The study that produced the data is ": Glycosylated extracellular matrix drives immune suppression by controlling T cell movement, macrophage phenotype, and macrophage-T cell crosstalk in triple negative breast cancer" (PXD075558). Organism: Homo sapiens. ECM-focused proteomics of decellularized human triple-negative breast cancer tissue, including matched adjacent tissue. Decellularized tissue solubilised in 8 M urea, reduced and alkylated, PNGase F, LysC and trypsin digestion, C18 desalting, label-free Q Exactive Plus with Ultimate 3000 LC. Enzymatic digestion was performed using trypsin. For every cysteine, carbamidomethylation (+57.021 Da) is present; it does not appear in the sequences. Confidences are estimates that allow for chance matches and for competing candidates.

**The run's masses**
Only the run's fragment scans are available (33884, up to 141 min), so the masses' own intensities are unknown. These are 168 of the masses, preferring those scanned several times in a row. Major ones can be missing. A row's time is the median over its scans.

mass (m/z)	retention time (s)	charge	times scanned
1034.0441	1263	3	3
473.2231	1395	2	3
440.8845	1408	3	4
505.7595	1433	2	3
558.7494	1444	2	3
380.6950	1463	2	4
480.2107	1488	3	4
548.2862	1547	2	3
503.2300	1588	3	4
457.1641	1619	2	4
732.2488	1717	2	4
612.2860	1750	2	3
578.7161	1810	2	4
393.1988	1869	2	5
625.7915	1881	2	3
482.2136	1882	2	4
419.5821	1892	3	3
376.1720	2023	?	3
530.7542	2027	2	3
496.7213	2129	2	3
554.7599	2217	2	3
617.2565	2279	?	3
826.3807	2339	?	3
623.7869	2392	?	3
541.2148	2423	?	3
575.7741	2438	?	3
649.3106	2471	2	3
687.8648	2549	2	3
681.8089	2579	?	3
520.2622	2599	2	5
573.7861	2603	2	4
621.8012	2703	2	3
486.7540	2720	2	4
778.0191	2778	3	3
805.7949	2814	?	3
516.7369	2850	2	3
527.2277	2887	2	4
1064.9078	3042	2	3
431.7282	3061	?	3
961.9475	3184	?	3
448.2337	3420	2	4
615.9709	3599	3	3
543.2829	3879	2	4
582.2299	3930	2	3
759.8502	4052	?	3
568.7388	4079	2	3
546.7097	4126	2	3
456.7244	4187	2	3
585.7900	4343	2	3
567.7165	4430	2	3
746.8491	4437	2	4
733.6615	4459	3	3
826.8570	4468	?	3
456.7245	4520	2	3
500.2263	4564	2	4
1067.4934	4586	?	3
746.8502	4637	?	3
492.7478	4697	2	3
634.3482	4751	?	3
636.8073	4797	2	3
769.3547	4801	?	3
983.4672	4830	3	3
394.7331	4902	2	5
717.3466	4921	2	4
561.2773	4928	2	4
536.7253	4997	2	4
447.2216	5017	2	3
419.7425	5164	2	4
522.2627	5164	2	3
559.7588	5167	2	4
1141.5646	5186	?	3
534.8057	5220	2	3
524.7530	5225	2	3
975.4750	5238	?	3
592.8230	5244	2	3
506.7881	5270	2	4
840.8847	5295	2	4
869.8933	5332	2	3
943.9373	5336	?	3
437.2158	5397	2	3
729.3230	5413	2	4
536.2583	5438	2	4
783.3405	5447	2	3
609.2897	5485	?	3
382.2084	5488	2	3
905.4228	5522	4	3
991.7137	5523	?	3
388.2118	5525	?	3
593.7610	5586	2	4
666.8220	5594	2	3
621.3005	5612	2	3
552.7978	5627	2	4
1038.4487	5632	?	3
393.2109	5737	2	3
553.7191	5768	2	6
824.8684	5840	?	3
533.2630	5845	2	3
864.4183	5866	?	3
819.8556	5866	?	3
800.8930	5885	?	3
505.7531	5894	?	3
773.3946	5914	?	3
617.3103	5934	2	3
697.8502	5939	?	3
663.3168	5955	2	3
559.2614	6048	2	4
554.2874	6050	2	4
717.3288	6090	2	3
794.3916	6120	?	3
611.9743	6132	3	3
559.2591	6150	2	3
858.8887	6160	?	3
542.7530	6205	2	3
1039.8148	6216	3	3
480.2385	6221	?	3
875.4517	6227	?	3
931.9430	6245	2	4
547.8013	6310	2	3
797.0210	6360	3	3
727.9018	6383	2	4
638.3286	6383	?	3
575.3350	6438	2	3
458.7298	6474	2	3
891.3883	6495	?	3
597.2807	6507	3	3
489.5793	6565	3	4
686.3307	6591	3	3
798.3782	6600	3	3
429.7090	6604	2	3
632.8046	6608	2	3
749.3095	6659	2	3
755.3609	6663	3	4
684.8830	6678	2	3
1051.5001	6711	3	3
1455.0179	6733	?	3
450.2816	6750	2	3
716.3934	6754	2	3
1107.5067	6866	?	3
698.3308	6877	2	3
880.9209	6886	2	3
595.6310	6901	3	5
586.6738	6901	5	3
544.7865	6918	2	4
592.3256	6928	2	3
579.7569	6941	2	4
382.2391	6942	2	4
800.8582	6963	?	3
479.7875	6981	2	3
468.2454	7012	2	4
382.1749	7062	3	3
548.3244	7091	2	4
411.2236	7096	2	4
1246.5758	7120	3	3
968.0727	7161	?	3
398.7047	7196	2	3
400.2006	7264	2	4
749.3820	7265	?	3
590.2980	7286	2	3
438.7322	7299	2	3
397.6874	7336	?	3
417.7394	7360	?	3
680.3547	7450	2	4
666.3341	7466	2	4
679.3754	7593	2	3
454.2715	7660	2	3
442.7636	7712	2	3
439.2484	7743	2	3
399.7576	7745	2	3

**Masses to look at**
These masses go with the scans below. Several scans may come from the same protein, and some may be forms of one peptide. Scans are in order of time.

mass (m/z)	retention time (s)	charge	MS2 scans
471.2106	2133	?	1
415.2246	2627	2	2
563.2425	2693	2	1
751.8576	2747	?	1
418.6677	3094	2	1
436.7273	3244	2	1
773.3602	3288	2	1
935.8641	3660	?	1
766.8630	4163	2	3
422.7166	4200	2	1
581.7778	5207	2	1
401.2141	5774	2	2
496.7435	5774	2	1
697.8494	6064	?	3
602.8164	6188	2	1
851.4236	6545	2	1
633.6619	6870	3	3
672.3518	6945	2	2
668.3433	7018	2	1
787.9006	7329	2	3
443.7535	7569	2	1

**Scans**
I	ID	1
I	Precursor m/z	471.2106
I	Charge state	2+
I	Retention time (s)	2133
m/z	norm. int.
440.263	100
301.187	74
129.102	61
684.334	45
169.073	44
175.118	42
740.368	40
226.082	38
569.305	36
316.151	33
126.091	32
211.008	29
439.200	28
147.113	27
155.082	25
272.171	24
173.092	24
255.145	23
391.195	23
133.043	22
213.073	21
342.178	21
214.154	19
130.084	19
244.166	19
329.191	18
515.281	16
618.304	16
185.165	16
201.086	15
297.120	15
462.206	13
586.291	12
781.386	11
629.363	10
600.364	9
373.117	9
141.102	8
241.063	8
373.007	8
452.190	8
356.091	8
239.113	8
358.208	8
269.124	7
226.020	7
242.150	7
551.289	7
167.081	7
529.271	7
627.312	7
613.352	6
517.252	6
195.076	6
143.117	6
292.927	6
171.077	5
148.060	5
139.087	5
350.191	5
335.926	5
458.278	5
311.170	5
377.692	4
Leading candidate: CPDEPAPR (very high)
Protein: CCN family member 2 (CCN2, P29279)
Peak identities: y1 at 175.118, y2 at 272.171, y4 at 440.263, y5 at 569.305, y6 at 684.334, y7 at 781.386, y7 2+ at 391.195, b3 at 373.117, y2-NH3 at 255.145, y5-H2O at 551.289, a1 at 133.043, parent-H2O 2+ at 462.206

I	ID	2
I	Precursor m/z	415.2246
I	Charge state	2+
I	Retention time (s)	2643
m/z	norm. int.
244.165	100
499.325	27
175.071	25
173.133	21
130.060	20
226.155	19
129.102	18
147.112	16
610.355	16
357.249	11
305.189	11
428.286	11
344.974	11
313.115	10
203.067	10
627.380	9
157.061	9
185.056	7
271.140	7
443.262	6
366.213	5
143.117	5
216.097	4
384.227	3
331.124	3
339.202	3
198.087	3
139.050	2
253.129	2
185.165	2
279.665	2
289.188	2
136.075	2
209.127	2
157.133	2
Leading candidate: DSQAALPK (very high)
Protein: Drebrin (DBN1, Q16643)
Peak identities: y1 at 147.112, y2 at 244.165, y3 at 357.249, y4 at 428.286, y5 at 499.325, y6 at 627.380, b2 at 203.067, b3 at 331.124, y1-H2O at 129.102, y2-H2O at 226.155, y6-NH3 at 610.355, b2-H2O at 185.056, b3-H2O at 313.115, a2 at 175.071, int SQ-H2O at 198.087, int SQ at 216.097, int QAA at 271.140, int QAAL at 384.227

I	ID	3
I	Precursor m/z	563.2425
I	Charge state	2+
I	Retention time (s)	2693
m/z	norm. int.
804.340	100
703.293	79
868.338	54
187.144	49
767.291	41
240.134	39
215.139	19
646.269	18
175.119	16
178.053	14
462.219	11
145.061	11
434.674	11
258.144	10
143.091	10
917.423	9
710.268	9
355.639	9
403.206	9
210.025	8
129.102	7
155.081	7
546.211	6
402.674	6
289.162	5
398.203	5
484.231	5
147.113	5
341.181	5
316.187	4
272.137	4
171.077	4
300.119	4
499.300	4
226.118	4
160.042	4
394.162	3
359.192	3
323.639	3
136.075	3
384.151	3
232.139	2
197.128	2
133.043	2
Leading candidate: (+43.01)-TITGM(+15.99)CNNR (high)
Protein: Myeloperoxidase (MPO, P05164)
Peak identities: y1 at 175.119, y2 at 289.162, y3 at 403.206, y5 at 710.268, y5 2+ at 355.639, y6 at 767.291, y6 2+ at 384.151, y7 at 868.338, y7 2+ at 434.674, b1 at 145.061, b2 at 258.144, b3 at 359.192, y2-NH3 at 272.137, y4-NH3 at 546.211, y5-CH4SO at 646.269, y5-CH4SO 2+ at 323.639, y6-CH4SO at 703.293, y7-CH4SO at 804.340, y7-CH4SO 2+ at 402.674, y8-CH4SO at 917.423, b2-H2O at 240.134, b3-H2O at 341.181, b4-H2O at 398.203, immonium C(cam) at 133.043

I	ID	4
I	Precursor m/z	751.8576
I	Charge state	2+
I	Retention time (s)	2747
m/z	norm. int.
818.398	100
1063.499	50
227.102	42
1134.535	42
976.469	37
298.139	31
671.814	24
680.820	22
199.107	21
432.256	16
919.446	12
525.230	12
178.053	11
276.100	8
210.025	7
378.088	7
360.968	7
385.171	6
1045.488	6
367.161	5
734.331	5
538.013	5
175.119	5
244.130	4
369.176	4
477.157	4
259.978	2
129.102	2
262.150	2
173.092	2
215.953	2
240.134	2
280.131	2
Leading candidate: AAPEASGTPSSDAVSR (very high)
Protein: Coronin-1A (CORO1A, P31146)
Peak identities: y1 at 175.119, y2 at 262.150, y4 at 432.256, y8 at 818.398, y9 at 919.446, y10 at 976.469, y11 at 1063.499, y12 at 1134.535, y14 2+ at 680.820, b3 at 240.134, b4 at 369.176, y11-H2O at 1045.488, y14-H2O 2+ at 671.814, int TP at 199.107, int PE at 227.102, int APE-H2O at 280.131, int APE at 298.139, int PEAS at 385.171

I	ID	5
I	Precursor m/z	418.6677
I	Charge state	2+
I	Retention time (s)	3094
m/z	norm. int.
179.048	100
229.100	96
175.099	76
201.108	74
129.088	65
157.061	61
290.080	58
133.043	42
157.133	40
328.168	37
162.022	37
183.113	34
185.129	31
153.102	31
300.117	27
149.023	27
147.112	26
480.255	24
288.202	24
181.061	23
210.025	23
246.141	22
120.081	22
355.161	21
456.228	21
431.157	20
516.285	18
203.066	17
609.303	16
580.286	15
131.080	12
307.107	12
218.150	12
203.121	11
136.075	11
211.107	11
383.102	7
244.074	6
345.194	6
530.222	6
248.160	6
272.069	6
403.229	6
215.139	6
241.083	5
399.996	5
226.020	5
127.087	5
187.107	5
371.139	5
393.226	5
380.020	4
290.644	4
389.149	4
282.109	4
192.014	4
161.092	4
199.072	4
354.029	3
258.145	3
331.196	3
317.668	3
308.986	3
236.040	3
Leading candidate: SDPMVQC (high)
Protein: Elongation factor 2 (EEF2, P13639)
Peak identities: y1 at 179.048, y2 at 307.107, b2 at 203.066, b3 at 300.117, b4 at 431.157, b5 at 530.222, y2-NH3 at 290.080, y3-NH3 at 389.149, b3-H2O at 282.109, immonium C(cam) at 133.043

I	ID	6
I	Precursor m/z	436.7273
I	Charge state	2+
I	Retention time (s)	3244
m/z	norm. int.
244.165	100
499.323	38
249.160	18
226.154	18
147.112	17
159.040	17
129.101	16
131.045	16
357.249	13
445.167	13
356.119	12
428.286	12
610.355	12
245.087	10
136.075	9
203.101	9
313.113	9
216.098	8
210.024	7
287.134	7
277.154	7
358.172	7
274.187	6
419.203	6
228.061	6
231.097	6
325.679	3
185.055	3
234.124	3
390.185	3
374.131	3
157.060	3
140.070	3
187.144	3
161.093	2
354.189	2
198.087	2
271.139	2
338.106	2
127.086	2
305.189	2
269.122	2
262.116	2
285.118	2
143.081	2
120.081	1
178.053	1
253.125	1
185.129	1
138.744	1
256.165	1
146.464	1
Relative to scan 2, this peptide measures about 43.01 Da heavier. The peaks in common include that scan's y1, y2, y3, y4 and y5. Moved by the same mass: that scan's b3 to 374.131.
Leading candidate: (+43.01)-DSQAALPK (high)
Protein: Drebrin (DBN1, Q16643)
Peak identities: y1 at 147.112, y2 at 244.165, y3 at 357.249, y4 at 428.286, y5 at 499.323, b1 at 159.040, b3 at 374.131, b4 at 445.167, y1-H2O at 129.101, y2-H2O at 226.154, y6-NH3 at 610.355, b2-H2O at 228.061, b3-H2O at 356.119, a1 at 131.045, int AA at 143.081, int AL at 185.129, int SQ-H2O at 198.087, int SQ at 216.098, int AAL at 256.165, int SQA-H2O at 269.122, int QAA at 271.139, int SQA at 287.134, int SQAA at 358.172

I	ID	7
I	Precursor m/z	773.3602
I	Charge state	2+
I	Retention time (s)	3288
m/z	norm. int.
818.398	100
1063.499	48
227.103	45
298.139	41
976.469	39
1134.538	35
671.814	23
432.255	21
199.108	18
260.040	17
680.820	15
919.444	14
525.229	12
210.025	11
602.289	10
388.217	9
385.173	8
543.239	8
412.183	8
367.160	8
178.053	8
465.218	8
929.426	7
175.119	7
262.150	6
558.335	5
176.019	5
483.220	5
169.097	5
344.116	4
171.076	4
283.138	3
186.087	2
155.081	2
Relative to scan 4, the neutral mass is about 43.01 Da heavier. The peaks in common include scan 4's y2, y4, y8, y9, y10, y11, y12 and y14 2+. Shifted by that mass: that scan's b3 to 283.138, b4 to 412.183.
Leading candidate: (+43.01)-AAPEASGTPSSDAVSR (high)
Protein: Coronin-1A (CORO1A, P31146)
Peak identities: y1 at 175.119, y2 at 262.150, y4 at 432.255, y8 at 818.398, y9 at 919.444, y10 at 976.469, y11 at 1063.499, y12 at 1134.538, y14 2+ at 680.820, b2 at 186.087, b3 at 283.138, b4 at 412.183, b5 at 483.220, y14-H2O 2+ at 671.814, int AP at 169.097, int TP at 199.108, int PE at 227.103, int APE at 298.139, int PEAS at 385.173, int PEASGT at 543.239

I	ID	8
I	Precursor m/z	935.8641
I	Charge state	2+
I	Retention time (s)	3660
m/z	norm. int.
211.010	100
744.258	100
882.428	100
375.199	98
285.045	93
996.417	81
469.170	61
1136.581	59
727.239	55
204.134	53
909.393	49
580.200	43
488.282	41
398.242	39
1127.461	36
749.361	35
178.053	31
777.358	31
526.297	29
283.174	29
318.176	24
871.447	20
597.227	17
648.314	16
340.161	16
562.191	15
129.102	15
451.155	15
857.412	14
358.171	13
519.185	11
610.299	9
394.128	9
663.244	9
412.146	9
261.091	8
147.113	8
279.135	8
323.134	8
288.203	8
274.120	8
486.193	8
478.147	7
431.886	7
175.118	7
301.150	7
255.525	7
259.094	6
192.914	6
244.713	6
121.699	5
Leading candidate: (-17.03)-QGENGQM(+15.99)MSCTCLGNGK (very high)
Protein: Fibronectin (FN1, P02751)
Peak identities: y1 at 147.113, y2 at 204.134, y3 at 318.176, y4 at 375.199, y5 at 488.282, y6 at 648.314, y7 at 749.361, y8 at 909.393, y9 at 996.417, y10 at 1127.461, b4 at 412.146, b5 at 469.170, b6 at 597.227, b7 at 744.258, y1-H2O at 129.102, y3-NH3 at 301.150, y4-NH3 at 358.171, b5-H2O at 451.155, b6-NH3 at 580.200, b7-NH3 at 727.239, int CL at 274.120

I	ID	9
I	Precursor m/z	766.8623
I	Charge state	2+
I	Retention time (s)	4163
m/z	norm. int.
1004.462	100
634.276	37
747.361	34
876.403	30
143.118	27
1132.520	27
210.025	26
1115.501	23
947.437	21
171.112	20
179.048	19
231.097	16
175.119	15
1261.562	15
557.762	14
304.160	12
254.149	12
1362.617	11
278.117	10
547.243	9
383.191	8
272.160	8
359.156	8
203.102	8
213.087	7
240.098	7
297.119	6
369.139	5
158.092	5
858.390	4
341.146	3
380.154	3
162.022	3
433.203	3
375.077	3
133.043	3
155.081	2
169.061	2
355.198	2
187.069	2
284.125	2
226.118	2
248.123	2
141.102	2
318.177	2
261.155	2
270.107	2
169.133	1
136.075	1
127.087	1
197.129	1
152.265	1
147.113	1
Leading candidate: AVTEQGAELSNEER (very high)
Protein: 14-3-3 protein theta (YWHAQ, P27348)
Peak identities: y1 at 175.119, y2 at 304.160, y3 at 433.203, y4 at 547.243, y5 at 634.276, y6 at 747.361, y7 at 876.403, y8 at 947.437, y9 at 1004.462, y10 at 1132.520, y11 at 1261.562, y12 at 1362.617, b2 at 171.112, b3 at 272.160, y1-NH3 at 158.092, y7-H2O at 858.390, y10-NH3 at 1115.501, y10-H2O 2+ at 557.762, b3-H2O at 254.149, b4-H2O at 383.191, a2 at 143.118, int TE-CO at 203.102, int TE-H2O at 213.087, int TE at 231.097, int TEQ-H2O at 341.146, int TEQ at 359.156

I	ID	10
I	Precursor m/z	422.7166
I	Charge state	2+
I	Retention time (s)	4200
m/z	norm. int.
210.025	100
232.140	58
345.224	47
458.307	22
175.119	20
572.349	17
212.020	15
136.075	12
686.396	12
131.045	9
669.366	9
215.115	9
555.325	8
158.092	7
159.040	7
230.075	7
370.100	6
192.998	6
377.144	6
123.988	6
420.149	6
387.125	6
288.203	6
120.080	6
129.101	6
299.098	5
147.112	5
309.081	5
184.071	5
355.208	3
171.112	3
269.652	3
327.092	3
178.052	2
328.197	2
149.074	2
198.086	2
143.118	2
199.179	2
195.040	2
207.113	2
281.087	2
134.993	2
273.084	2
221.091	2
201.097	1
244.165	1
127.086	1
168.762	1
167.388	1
Leading candidate: (+43.01)-DNNLLGR (high)
Protein: Heat shock 70 kDa protein 1A (HSPA1A, P0DMV8) (or a close relative)
Peak identities: y1 at 175.119, y2 at 232.140, y3 at 345.224, y4 at 458.307, y5 at 572.349, y6 at 686.396, b1 at 159.040, b2 at 273.084, b3 at 387.125, y1-NH3 at 158.092, y2-NH3 at 215.115, y3-NH3 at 328.197, y5-NH3 at 555.325, y6-NH3 at 669.366, b3-NH3 at 370.100, a1 at 131.045, int LG-CO at 143.118, int LG at 171.112

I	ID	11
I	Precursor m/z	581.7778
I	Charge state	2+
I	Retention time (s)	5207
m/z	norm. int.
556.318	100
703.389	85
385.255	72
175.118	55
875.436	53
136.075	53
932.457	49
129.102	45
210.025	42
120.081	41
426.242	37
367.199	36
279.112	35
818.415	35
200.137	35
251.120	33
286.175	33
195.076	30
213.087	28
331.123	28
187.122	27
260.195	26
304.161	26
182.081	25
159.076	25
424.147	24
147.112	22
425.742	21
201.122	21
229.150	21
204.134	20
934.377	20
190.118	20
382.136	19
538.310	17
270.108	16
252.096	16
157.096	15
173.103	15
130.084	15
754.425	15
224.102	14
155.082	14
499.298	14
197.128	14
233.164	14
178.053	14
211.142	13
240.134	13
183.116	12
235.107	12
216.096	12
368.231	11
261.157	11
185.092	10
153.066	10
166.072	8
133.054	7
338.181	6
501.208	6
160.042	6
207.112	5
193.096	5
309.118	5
Leading candidate: (+42.01)-STGGDFGNPLR (very high)
Protein: Ras-related protein Rab-6A (RAB6A, P20340)
Peak identities: y1 at 175.118, y3 at 385.255, y4 at 499.298, y5 at 556.318, y6 at 703.389, y7 at 818.415, y8 at 875.436, y9 at 932.457, y3-NH3 at 368.231, b2-H2O at 213.087, b3-H2O at 270.108, int TGG at 216.096, int TGGD at 331.123, immonium F at 120.081

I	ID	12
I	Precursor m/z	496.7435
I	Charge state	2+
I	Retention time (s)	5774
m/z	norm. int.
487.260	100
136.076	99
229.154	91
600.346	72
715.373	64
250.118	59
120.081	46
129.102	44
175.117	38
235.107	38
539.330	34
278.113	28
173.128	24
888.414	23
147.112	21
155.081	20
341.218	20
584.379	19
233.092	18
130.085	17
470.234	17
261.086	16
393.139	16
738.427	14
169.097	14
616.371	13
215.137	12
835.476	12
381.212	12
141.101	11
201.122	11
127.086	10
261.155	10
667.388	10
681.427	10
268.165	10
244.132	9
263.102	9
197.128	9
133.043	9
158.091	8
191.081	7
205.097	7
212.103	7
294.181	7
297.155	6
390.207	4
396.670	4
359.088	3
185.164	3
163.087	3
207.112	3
Leading candidate: NYDLPTNR (very high)
Protein: Eukaryotic initiation factor 4A-I (EIF4A1, P60842) (or a close relative)
Peak identities: y1 at 175.117, y3 at 390.207, y4 at 487.260, y4 2+ at 244.132, y5 at 600.346, y6 at 715.373, b2 at 278.113, b3 at 393.139, y1-NH3 at 158.091, y4-NH3 at 470.234, b2-NH3 at 261.086, a2 at 250.118, immonium Y at 136.076

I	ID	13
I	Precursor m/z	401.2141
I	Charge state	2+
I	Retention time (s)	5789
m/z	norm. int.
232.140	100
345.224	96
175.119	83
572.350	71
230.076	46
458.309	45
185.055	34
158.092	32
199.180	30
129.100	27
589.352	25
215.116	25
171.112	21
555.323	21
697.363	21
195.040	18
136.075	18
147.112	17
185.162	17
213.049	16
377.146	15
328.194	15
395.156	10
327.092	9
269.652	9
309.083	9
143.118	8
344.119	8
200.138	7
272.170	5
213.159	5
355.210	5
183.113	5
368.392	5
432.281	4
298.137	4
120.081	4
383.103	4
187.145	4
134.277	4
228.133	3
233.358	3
Compared with scan 10, this peptide measures about 43.01 Da lighter. Shared peaks include that scan's y1, y2, y3, y4 and y5. Shifted by that mass: scan 10's b2 to 230.076, b3 to 344.119.
Leading candidate: DNNLLGR (very high)
Protein: Heat shock 70 kDa protein 1A (HSPA1A, P0DMV8) (or a close relative)
Peak identities: y1 at 175.119, y2 at 232.140, y3 at 345.224, y4 at 458.309, y5 at 572.350, b2 at 230.076, b3 at 344.119, y1-NH3 at 158.092, y2-NH3 at 215.116, y3-NH3 at 328.194, y5-NH3 at 555.323, b2-NH3 at 213.049, b3-NH3 at 327.092, int LG-CO at 143.118, int LG at 171.112, int NL-CO at 200.138, int NL at 228.133

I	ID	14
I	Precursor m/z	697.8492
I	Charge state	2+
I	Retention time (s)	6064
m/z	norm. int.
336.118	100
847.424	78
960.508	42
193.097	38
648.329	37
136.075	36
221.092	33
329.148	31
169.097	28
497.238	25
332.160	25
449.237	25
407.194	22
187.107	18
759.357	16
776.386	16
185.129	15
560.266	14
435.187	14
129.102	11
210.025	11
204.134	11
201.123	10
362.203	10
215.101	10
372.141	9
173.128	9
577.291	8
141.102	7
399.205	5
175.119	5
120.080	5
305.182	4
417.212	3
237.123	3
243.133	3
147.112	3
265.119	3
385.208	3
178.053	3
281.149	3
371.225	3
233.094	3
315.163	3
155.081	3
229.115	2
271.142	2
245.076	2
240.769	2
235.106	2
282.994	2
Leading candidate: GYDVIAQAQSGTGK (very high)
Protein: Eukaryotic initiation factor 4A-I (EIF4A1, P60842) (or a close relative)
Peak identities: y1 at 147.112, y2 at 204.134, y3 at 305.182, y4 at 362.203, y5 at 449.237, y6 at 577.291, y7 at 648.329, y8 at 776.386, y9 at 847.424, y10 at 960.508, b2 at 221.092, b3 at 336.118, b4 at 435.187, y1-H2O at 129.102, y2-NH3 at 187.107, y6-NH3 at 560.266, y8-NH3 at 759.357, a2 at 193.097, a4 at 407.194, int IA at 185.129, int DV at 215.101, immonium Y at 136.075

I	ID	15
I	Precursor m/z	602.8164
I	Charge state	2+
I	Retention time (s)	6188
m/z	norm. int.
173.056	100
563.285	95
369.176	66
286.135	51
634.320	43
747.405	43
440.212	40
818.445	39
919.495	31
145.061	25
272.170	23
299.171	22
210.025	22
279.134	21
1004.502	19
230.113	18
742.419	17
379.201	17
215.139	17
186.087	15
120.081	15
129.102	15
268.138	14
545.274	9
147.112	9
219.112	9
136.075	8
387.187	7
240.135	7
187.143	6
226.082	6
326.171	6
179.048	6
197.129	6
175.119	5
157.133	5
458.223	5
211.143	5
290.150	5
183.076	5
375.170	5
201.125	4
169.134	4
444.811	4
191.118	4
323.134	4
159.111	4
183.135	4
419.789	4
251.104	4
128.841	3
Leading candidate: (+43.01)-EITALAPSTMK (high)
Protein: Actin, cytoplasmic 2 (ACTG1, P63261) (or a close relative)
Peak identities: y1 at 147.112, y3 at 379.201, y5 at 563.285, y6 at 634.320, y7 at 747.405, y8 at 818.445, y9 at 919.495, b1 at 173.056, b3 at 387.187, b4 at 458.223, y1-H2O at 129.102, y5-H2O at 545.274, b3-H2O at 369.176, b4-H2O at 440.212, a1 at 145.061, int IT-CO at 187.143, int IT-H2O at 197.129, int IT at 215.139

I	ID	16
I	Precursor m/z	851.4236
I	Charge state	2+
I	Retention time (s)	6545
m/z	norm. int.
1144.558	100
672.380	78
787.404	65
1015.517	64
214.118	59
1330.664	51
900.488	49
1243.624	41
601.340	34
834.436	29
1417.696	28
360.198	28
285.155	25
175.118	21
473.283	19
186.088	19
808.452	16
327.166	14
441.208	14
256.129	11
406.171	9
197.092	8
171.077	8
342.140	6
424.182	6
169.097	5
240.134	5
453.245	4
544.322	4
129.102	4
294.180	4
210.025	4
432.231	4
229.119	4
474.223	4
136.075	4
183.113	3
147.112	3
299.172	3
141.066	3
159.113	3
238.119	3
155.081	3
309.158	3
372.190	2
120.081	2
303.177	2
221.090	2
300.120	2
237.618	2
Leading candidate: VNASSVEDIDAGAIGQR (very high)
Protein: Drebrin (DBN1, Q16643)
Peak identities: y1 at 175.118, y2 at 303.177, y3 at 360.198, y4 at 473.283, y5 at 544.322, y6 at 601.340, y7 at 672.380, y8 at 787.404, y9 at 900.488, y10 at 1015.517, y11 at 1144.558, y12 at 1243.624, y13 at 1330.664, y14 at 1417.696, b2 at 214.118, b3 at 285.155, b4 at 372.190, b2-NH3 at 197.092, b5-H2O at 441.208, int NA at 186.088, int VE at 229.119, int IGQ at 299.172

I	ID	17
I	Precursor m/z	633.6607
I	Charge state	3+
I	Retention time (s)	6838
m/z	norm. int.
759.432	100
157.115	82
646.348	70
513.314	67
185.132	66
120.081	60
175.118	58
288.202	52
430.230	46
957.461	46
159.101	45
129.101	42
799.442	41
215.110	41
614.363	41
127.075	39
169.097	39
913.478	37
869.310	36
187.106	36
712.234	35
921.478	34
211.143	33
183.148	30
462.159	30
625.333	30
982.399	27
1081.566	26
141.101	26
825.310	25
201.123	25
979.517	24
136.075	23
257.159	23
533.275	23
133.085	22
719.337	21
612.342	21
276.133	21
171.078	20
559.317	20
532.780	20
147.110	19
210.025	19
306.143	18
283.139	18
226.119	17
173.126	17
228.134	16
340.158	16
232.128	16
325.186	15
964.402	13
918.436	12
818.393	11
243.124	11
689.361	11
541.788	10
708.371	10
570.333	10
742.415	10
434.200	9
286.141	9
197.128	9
Leading candidate: TGFQVDAVPANGQTPIQR (very high)
Protein: Fibronectin (FN1, P02751)
Peak identities: y1 at 175.118, y4 at 513.314, y4 2+ at 257.159, y5 at 614.363, y6 at 742.415, y7 at 799.442, y8 at 913.478, y10 at 1081.566, b3 at 306.143, b4 at 434.200, b5 at 533.275, b7 at 719.337, b8 at 818.393, y10-NH3 2+ at 532.780, int PAN at 283.139, int PANG at 340.158, immonium F at 120.081

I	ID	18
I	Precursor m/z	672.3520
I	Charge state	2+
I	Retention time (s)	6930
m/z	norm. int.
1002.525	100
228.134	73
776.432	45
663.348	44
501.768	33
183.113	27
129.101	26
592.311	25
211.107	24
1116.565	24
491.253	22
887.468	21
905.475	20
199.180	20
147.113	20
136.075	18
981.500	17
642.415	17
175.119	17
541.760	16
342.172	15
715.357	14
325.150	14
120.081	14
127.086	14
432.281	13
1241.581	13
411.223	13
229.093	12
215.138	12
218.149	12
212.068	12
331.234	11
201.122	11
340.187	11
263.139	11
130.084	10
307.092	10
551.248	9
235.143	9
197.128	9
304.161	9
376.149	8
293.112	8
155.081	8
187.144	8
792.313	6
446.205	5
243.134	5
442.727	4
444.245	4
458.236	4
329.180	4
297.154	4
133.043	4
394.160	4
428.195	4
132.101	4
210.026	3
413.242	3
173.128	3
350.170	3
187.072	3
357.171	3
Leading candidate: LNNPELACTLAK (very high)
Protein: 14-3-3 protein theta (YWHAQ, P27348)
Peak identities: y1 at 147.113, y2 at 218.149, y3 at 331.234, y4 at 432.281, y5 at 592.311, y6 at 663.348, y7 at 776.432, y8 at 905.475, y9 at 1002.525, y9 2+ at 501.768, y10 at 1116.565, b2 at 228.134, b3 at 342.172, y1-H2O at 129.101, y1-NH3 at 130.084, y2-NH3 at 201.122, y8-H2O at 887.468, b2-NH3 at 211.107, b3-NH3 at 325.150, b5-NH3 at 551.248, int TL-CO at 187.144, int TL-H2O at 197.128, int TL at 215.138, int NN at 229.093, int EL at 243.134, int PEL at 340.187, int PELA at 411.223, int LACT at 446.205, immonium C(cam) at 133.043

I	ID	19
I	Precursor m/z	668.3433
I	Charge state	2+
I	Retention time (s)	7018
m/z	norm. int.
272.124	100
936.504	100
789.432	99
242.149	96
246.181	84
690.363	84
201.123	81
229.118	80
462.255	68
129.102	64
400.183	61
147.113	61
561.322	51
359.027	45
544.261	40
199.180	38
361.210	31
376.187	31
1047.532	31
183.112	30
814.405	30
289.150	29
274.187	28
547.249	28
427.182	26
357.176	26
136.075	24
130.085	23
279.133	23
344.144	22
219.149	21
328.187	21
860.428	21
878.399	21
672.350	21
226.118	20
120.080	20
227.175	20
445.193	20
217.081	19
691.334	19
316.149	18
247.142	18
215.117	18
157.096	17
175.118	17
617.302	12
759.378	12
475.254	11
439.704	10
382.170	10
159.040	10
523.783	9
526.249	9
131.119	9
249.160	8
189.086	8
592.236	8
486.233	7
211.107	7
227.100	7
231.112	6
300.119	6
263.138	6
Leading candidate: (+43.01)-DLQFVEVTDVK (high)
Protein: Fibronectin (FN1, P02751)
Peak identities: y1 at 147.113, y2 at 246.181, y3 at 361.210, y4 at 462.255, y5 at 561.322, y6 at 690.363, y7 at 789.432, y8 at 936.504, b1 at 159.040, b2 at 272.124, b3 at 400.183, b4 at 547.249, y1-H2O at 129.102, y1-NH3 at 130.085, y6-H2O at 672.350, y9-NH3 at 1047.532, y9-H2O 2+ at 523.783, b3-H2O at 382.170, int VT-H2O at 183.112, int TD-CO at 189.086, int VT at 201.123, int VE-H2O at 211.107, int TD at 217.081, int FV-CO at 219.149, int VE at 229.118, int LQ at 242.149, int FV at 247.142, int VTD at 316.149, int VEV at 328.187, int FVE at 376.187, int EVTD at 445.193, int FVEV at 475.254, immonium F at 120.080

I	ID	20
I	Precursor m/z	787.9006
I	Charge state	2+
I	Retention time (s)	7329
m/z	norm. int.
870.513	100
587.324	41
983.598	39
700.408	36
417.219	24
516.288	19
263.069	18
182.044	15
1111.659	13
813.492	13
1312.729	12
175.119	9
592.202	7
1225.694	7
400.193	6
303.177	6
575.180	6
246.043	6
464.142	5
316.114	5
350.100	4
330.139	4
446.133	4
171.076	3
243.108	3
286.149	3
Leading candidate: N(+0.98)M(+15.99)SNQLGLLAVNQR (very high)
Protein: Myeloperoxidase (MPO, P05164)
Peak identities: y1 at 175.119, y2 at 303.177, y3 at 417.219, y4 at 516.288, y5 at 587.324, y6 at 700.408, y7 at 813.492, y8 at 870.513, y9 at 983.598, y10 at 1111.659, y11 at 1225.694, y12 at 1312.729, b2 at 263.069, b3 at 350.100, b4 at 464.142, b5 at 592.202, y2-NH3 at 286.149, y3-NH3 at 400.193, b2-NH3 at 246.043, b4-H2O at 446.133, b5-NH3 at 575.180, int NQ at 243.108, int SNQ at 330.139

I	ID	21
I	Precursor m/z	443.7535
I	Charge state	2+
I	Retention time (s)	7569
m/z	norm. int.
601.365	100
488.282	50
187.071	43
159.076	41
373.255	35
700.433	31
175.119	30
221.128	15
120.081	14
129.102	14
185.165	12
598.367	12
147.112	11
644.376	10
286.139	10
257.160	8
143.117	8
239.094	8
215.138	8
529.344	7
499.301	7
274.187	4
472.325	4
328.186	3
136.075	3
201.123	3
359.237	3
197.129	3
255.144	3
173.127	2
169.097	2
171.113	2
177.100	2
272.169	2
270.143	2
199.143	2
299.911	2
Leading candidate: DAVLDVVR (very high)
Protein: Tubulin beta-4A chain (TUBB4A, P04350) (or a close relative)
Peak identities: y1 at 175.119, y2 at 274.187, y3 at 373.255, y4 at 488.282, y5 at 601.365, y6 at 700.433, b2 at 187.071, b3 at 286.139, y2-NH3 at 257.160, a2 at 159.076, int AV-CO at 143.117, int AV at 171.113, int VV at 199.143, int VLD at 328.186

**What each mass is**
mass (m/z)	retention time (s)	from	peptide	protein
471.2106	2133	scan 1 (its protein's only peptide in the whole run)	CPDEPAPR	CCN2 (rests on one peptide)
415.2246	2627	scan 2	DSQAALPK	DBN1
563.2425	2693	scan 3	(+43.01)-TITGM(+15.99)CNNR	MPO
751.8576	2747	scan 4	AAPEASGTPSSDAVSR	CORO1A
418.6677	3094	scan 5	SDPMVQC	EEF2
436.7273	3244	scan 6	(+43.01)-DSQAALPK	DBN1
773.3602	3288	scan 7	(+43.01)-AAPEASGTPSSDAVSR	CORO1A
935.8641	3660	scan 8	(-17.03)-QGENGQM(+15.99)MSCTCLGNGK	FN1
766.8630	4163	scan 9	AVTEQGAELSNEER	YWHAQ
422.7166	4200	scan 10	(+43.01)-DNNLLGR	HSPA1A (or a close relative)
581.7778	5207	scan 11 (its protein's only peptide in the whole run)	(+42.01)-STGGDFGNPLR	RAB6A (rests on one peptide)
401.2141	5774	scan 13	DNNLLGR	HSPA1A (or a close relative)
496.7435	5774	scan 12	NYDLPTNR	EIF4A1 (or a close relative)
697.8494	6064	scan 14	GYDVIAQAQSGTGK	EIF4A1 (or a close relative)
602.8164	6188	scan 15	(+43.01)-EITALAPSTMK	ACTG1 (or a close relative)
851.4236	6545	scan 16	VNASSVEDIDAGAIGQR	DBN1
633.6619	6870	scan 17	TGFQVDAVPANGQTPIQR	FN1
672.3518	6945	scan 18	LNNPELACTLAK	YWHAQ
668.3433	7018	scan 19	(+43.01)-DLQFVEVTDVK	FN1
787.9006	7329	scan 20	N(+0.98)M(+15.99)SNQLGLLAVNQR	MPO
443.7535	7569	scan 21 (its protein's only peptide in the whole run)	DAVLDVVR	TUBB4A (or a close relative) (rests on one peptide)

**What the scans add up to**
- Scans 2, 6 and 16: 2 peptides of Drebrin (DBN1, Q16643). These scans cover residues 72-79 and 116-132 of its 649 residues.
- Scans 3 and 20: 2 peptides of Myeloperoxidase (MPO, P05164). These scans cover residues 175-183 and 355-368 of its 745 residues.
- Scans 8, 17 and 19: 3 peptides of Fibronectin (FN1, P02751). These scans cover residues 912-922, 1933-1950 and 2358-2374 of its 2477 residues.
- Scans 9 and 18: 2 peptides of 14-3-3 protein theta (YWHAQ, P27348). These scans cover residues 28-41 and 182-193 of its 245 residues.
- Scans 12 and 14: 2 peptides of Eukaryotic initiation factor 4A-I (EIF4A1, P60842). These scans cover residues 69-82 and 346-353 of its 406 residues. Each could also come from a close relative.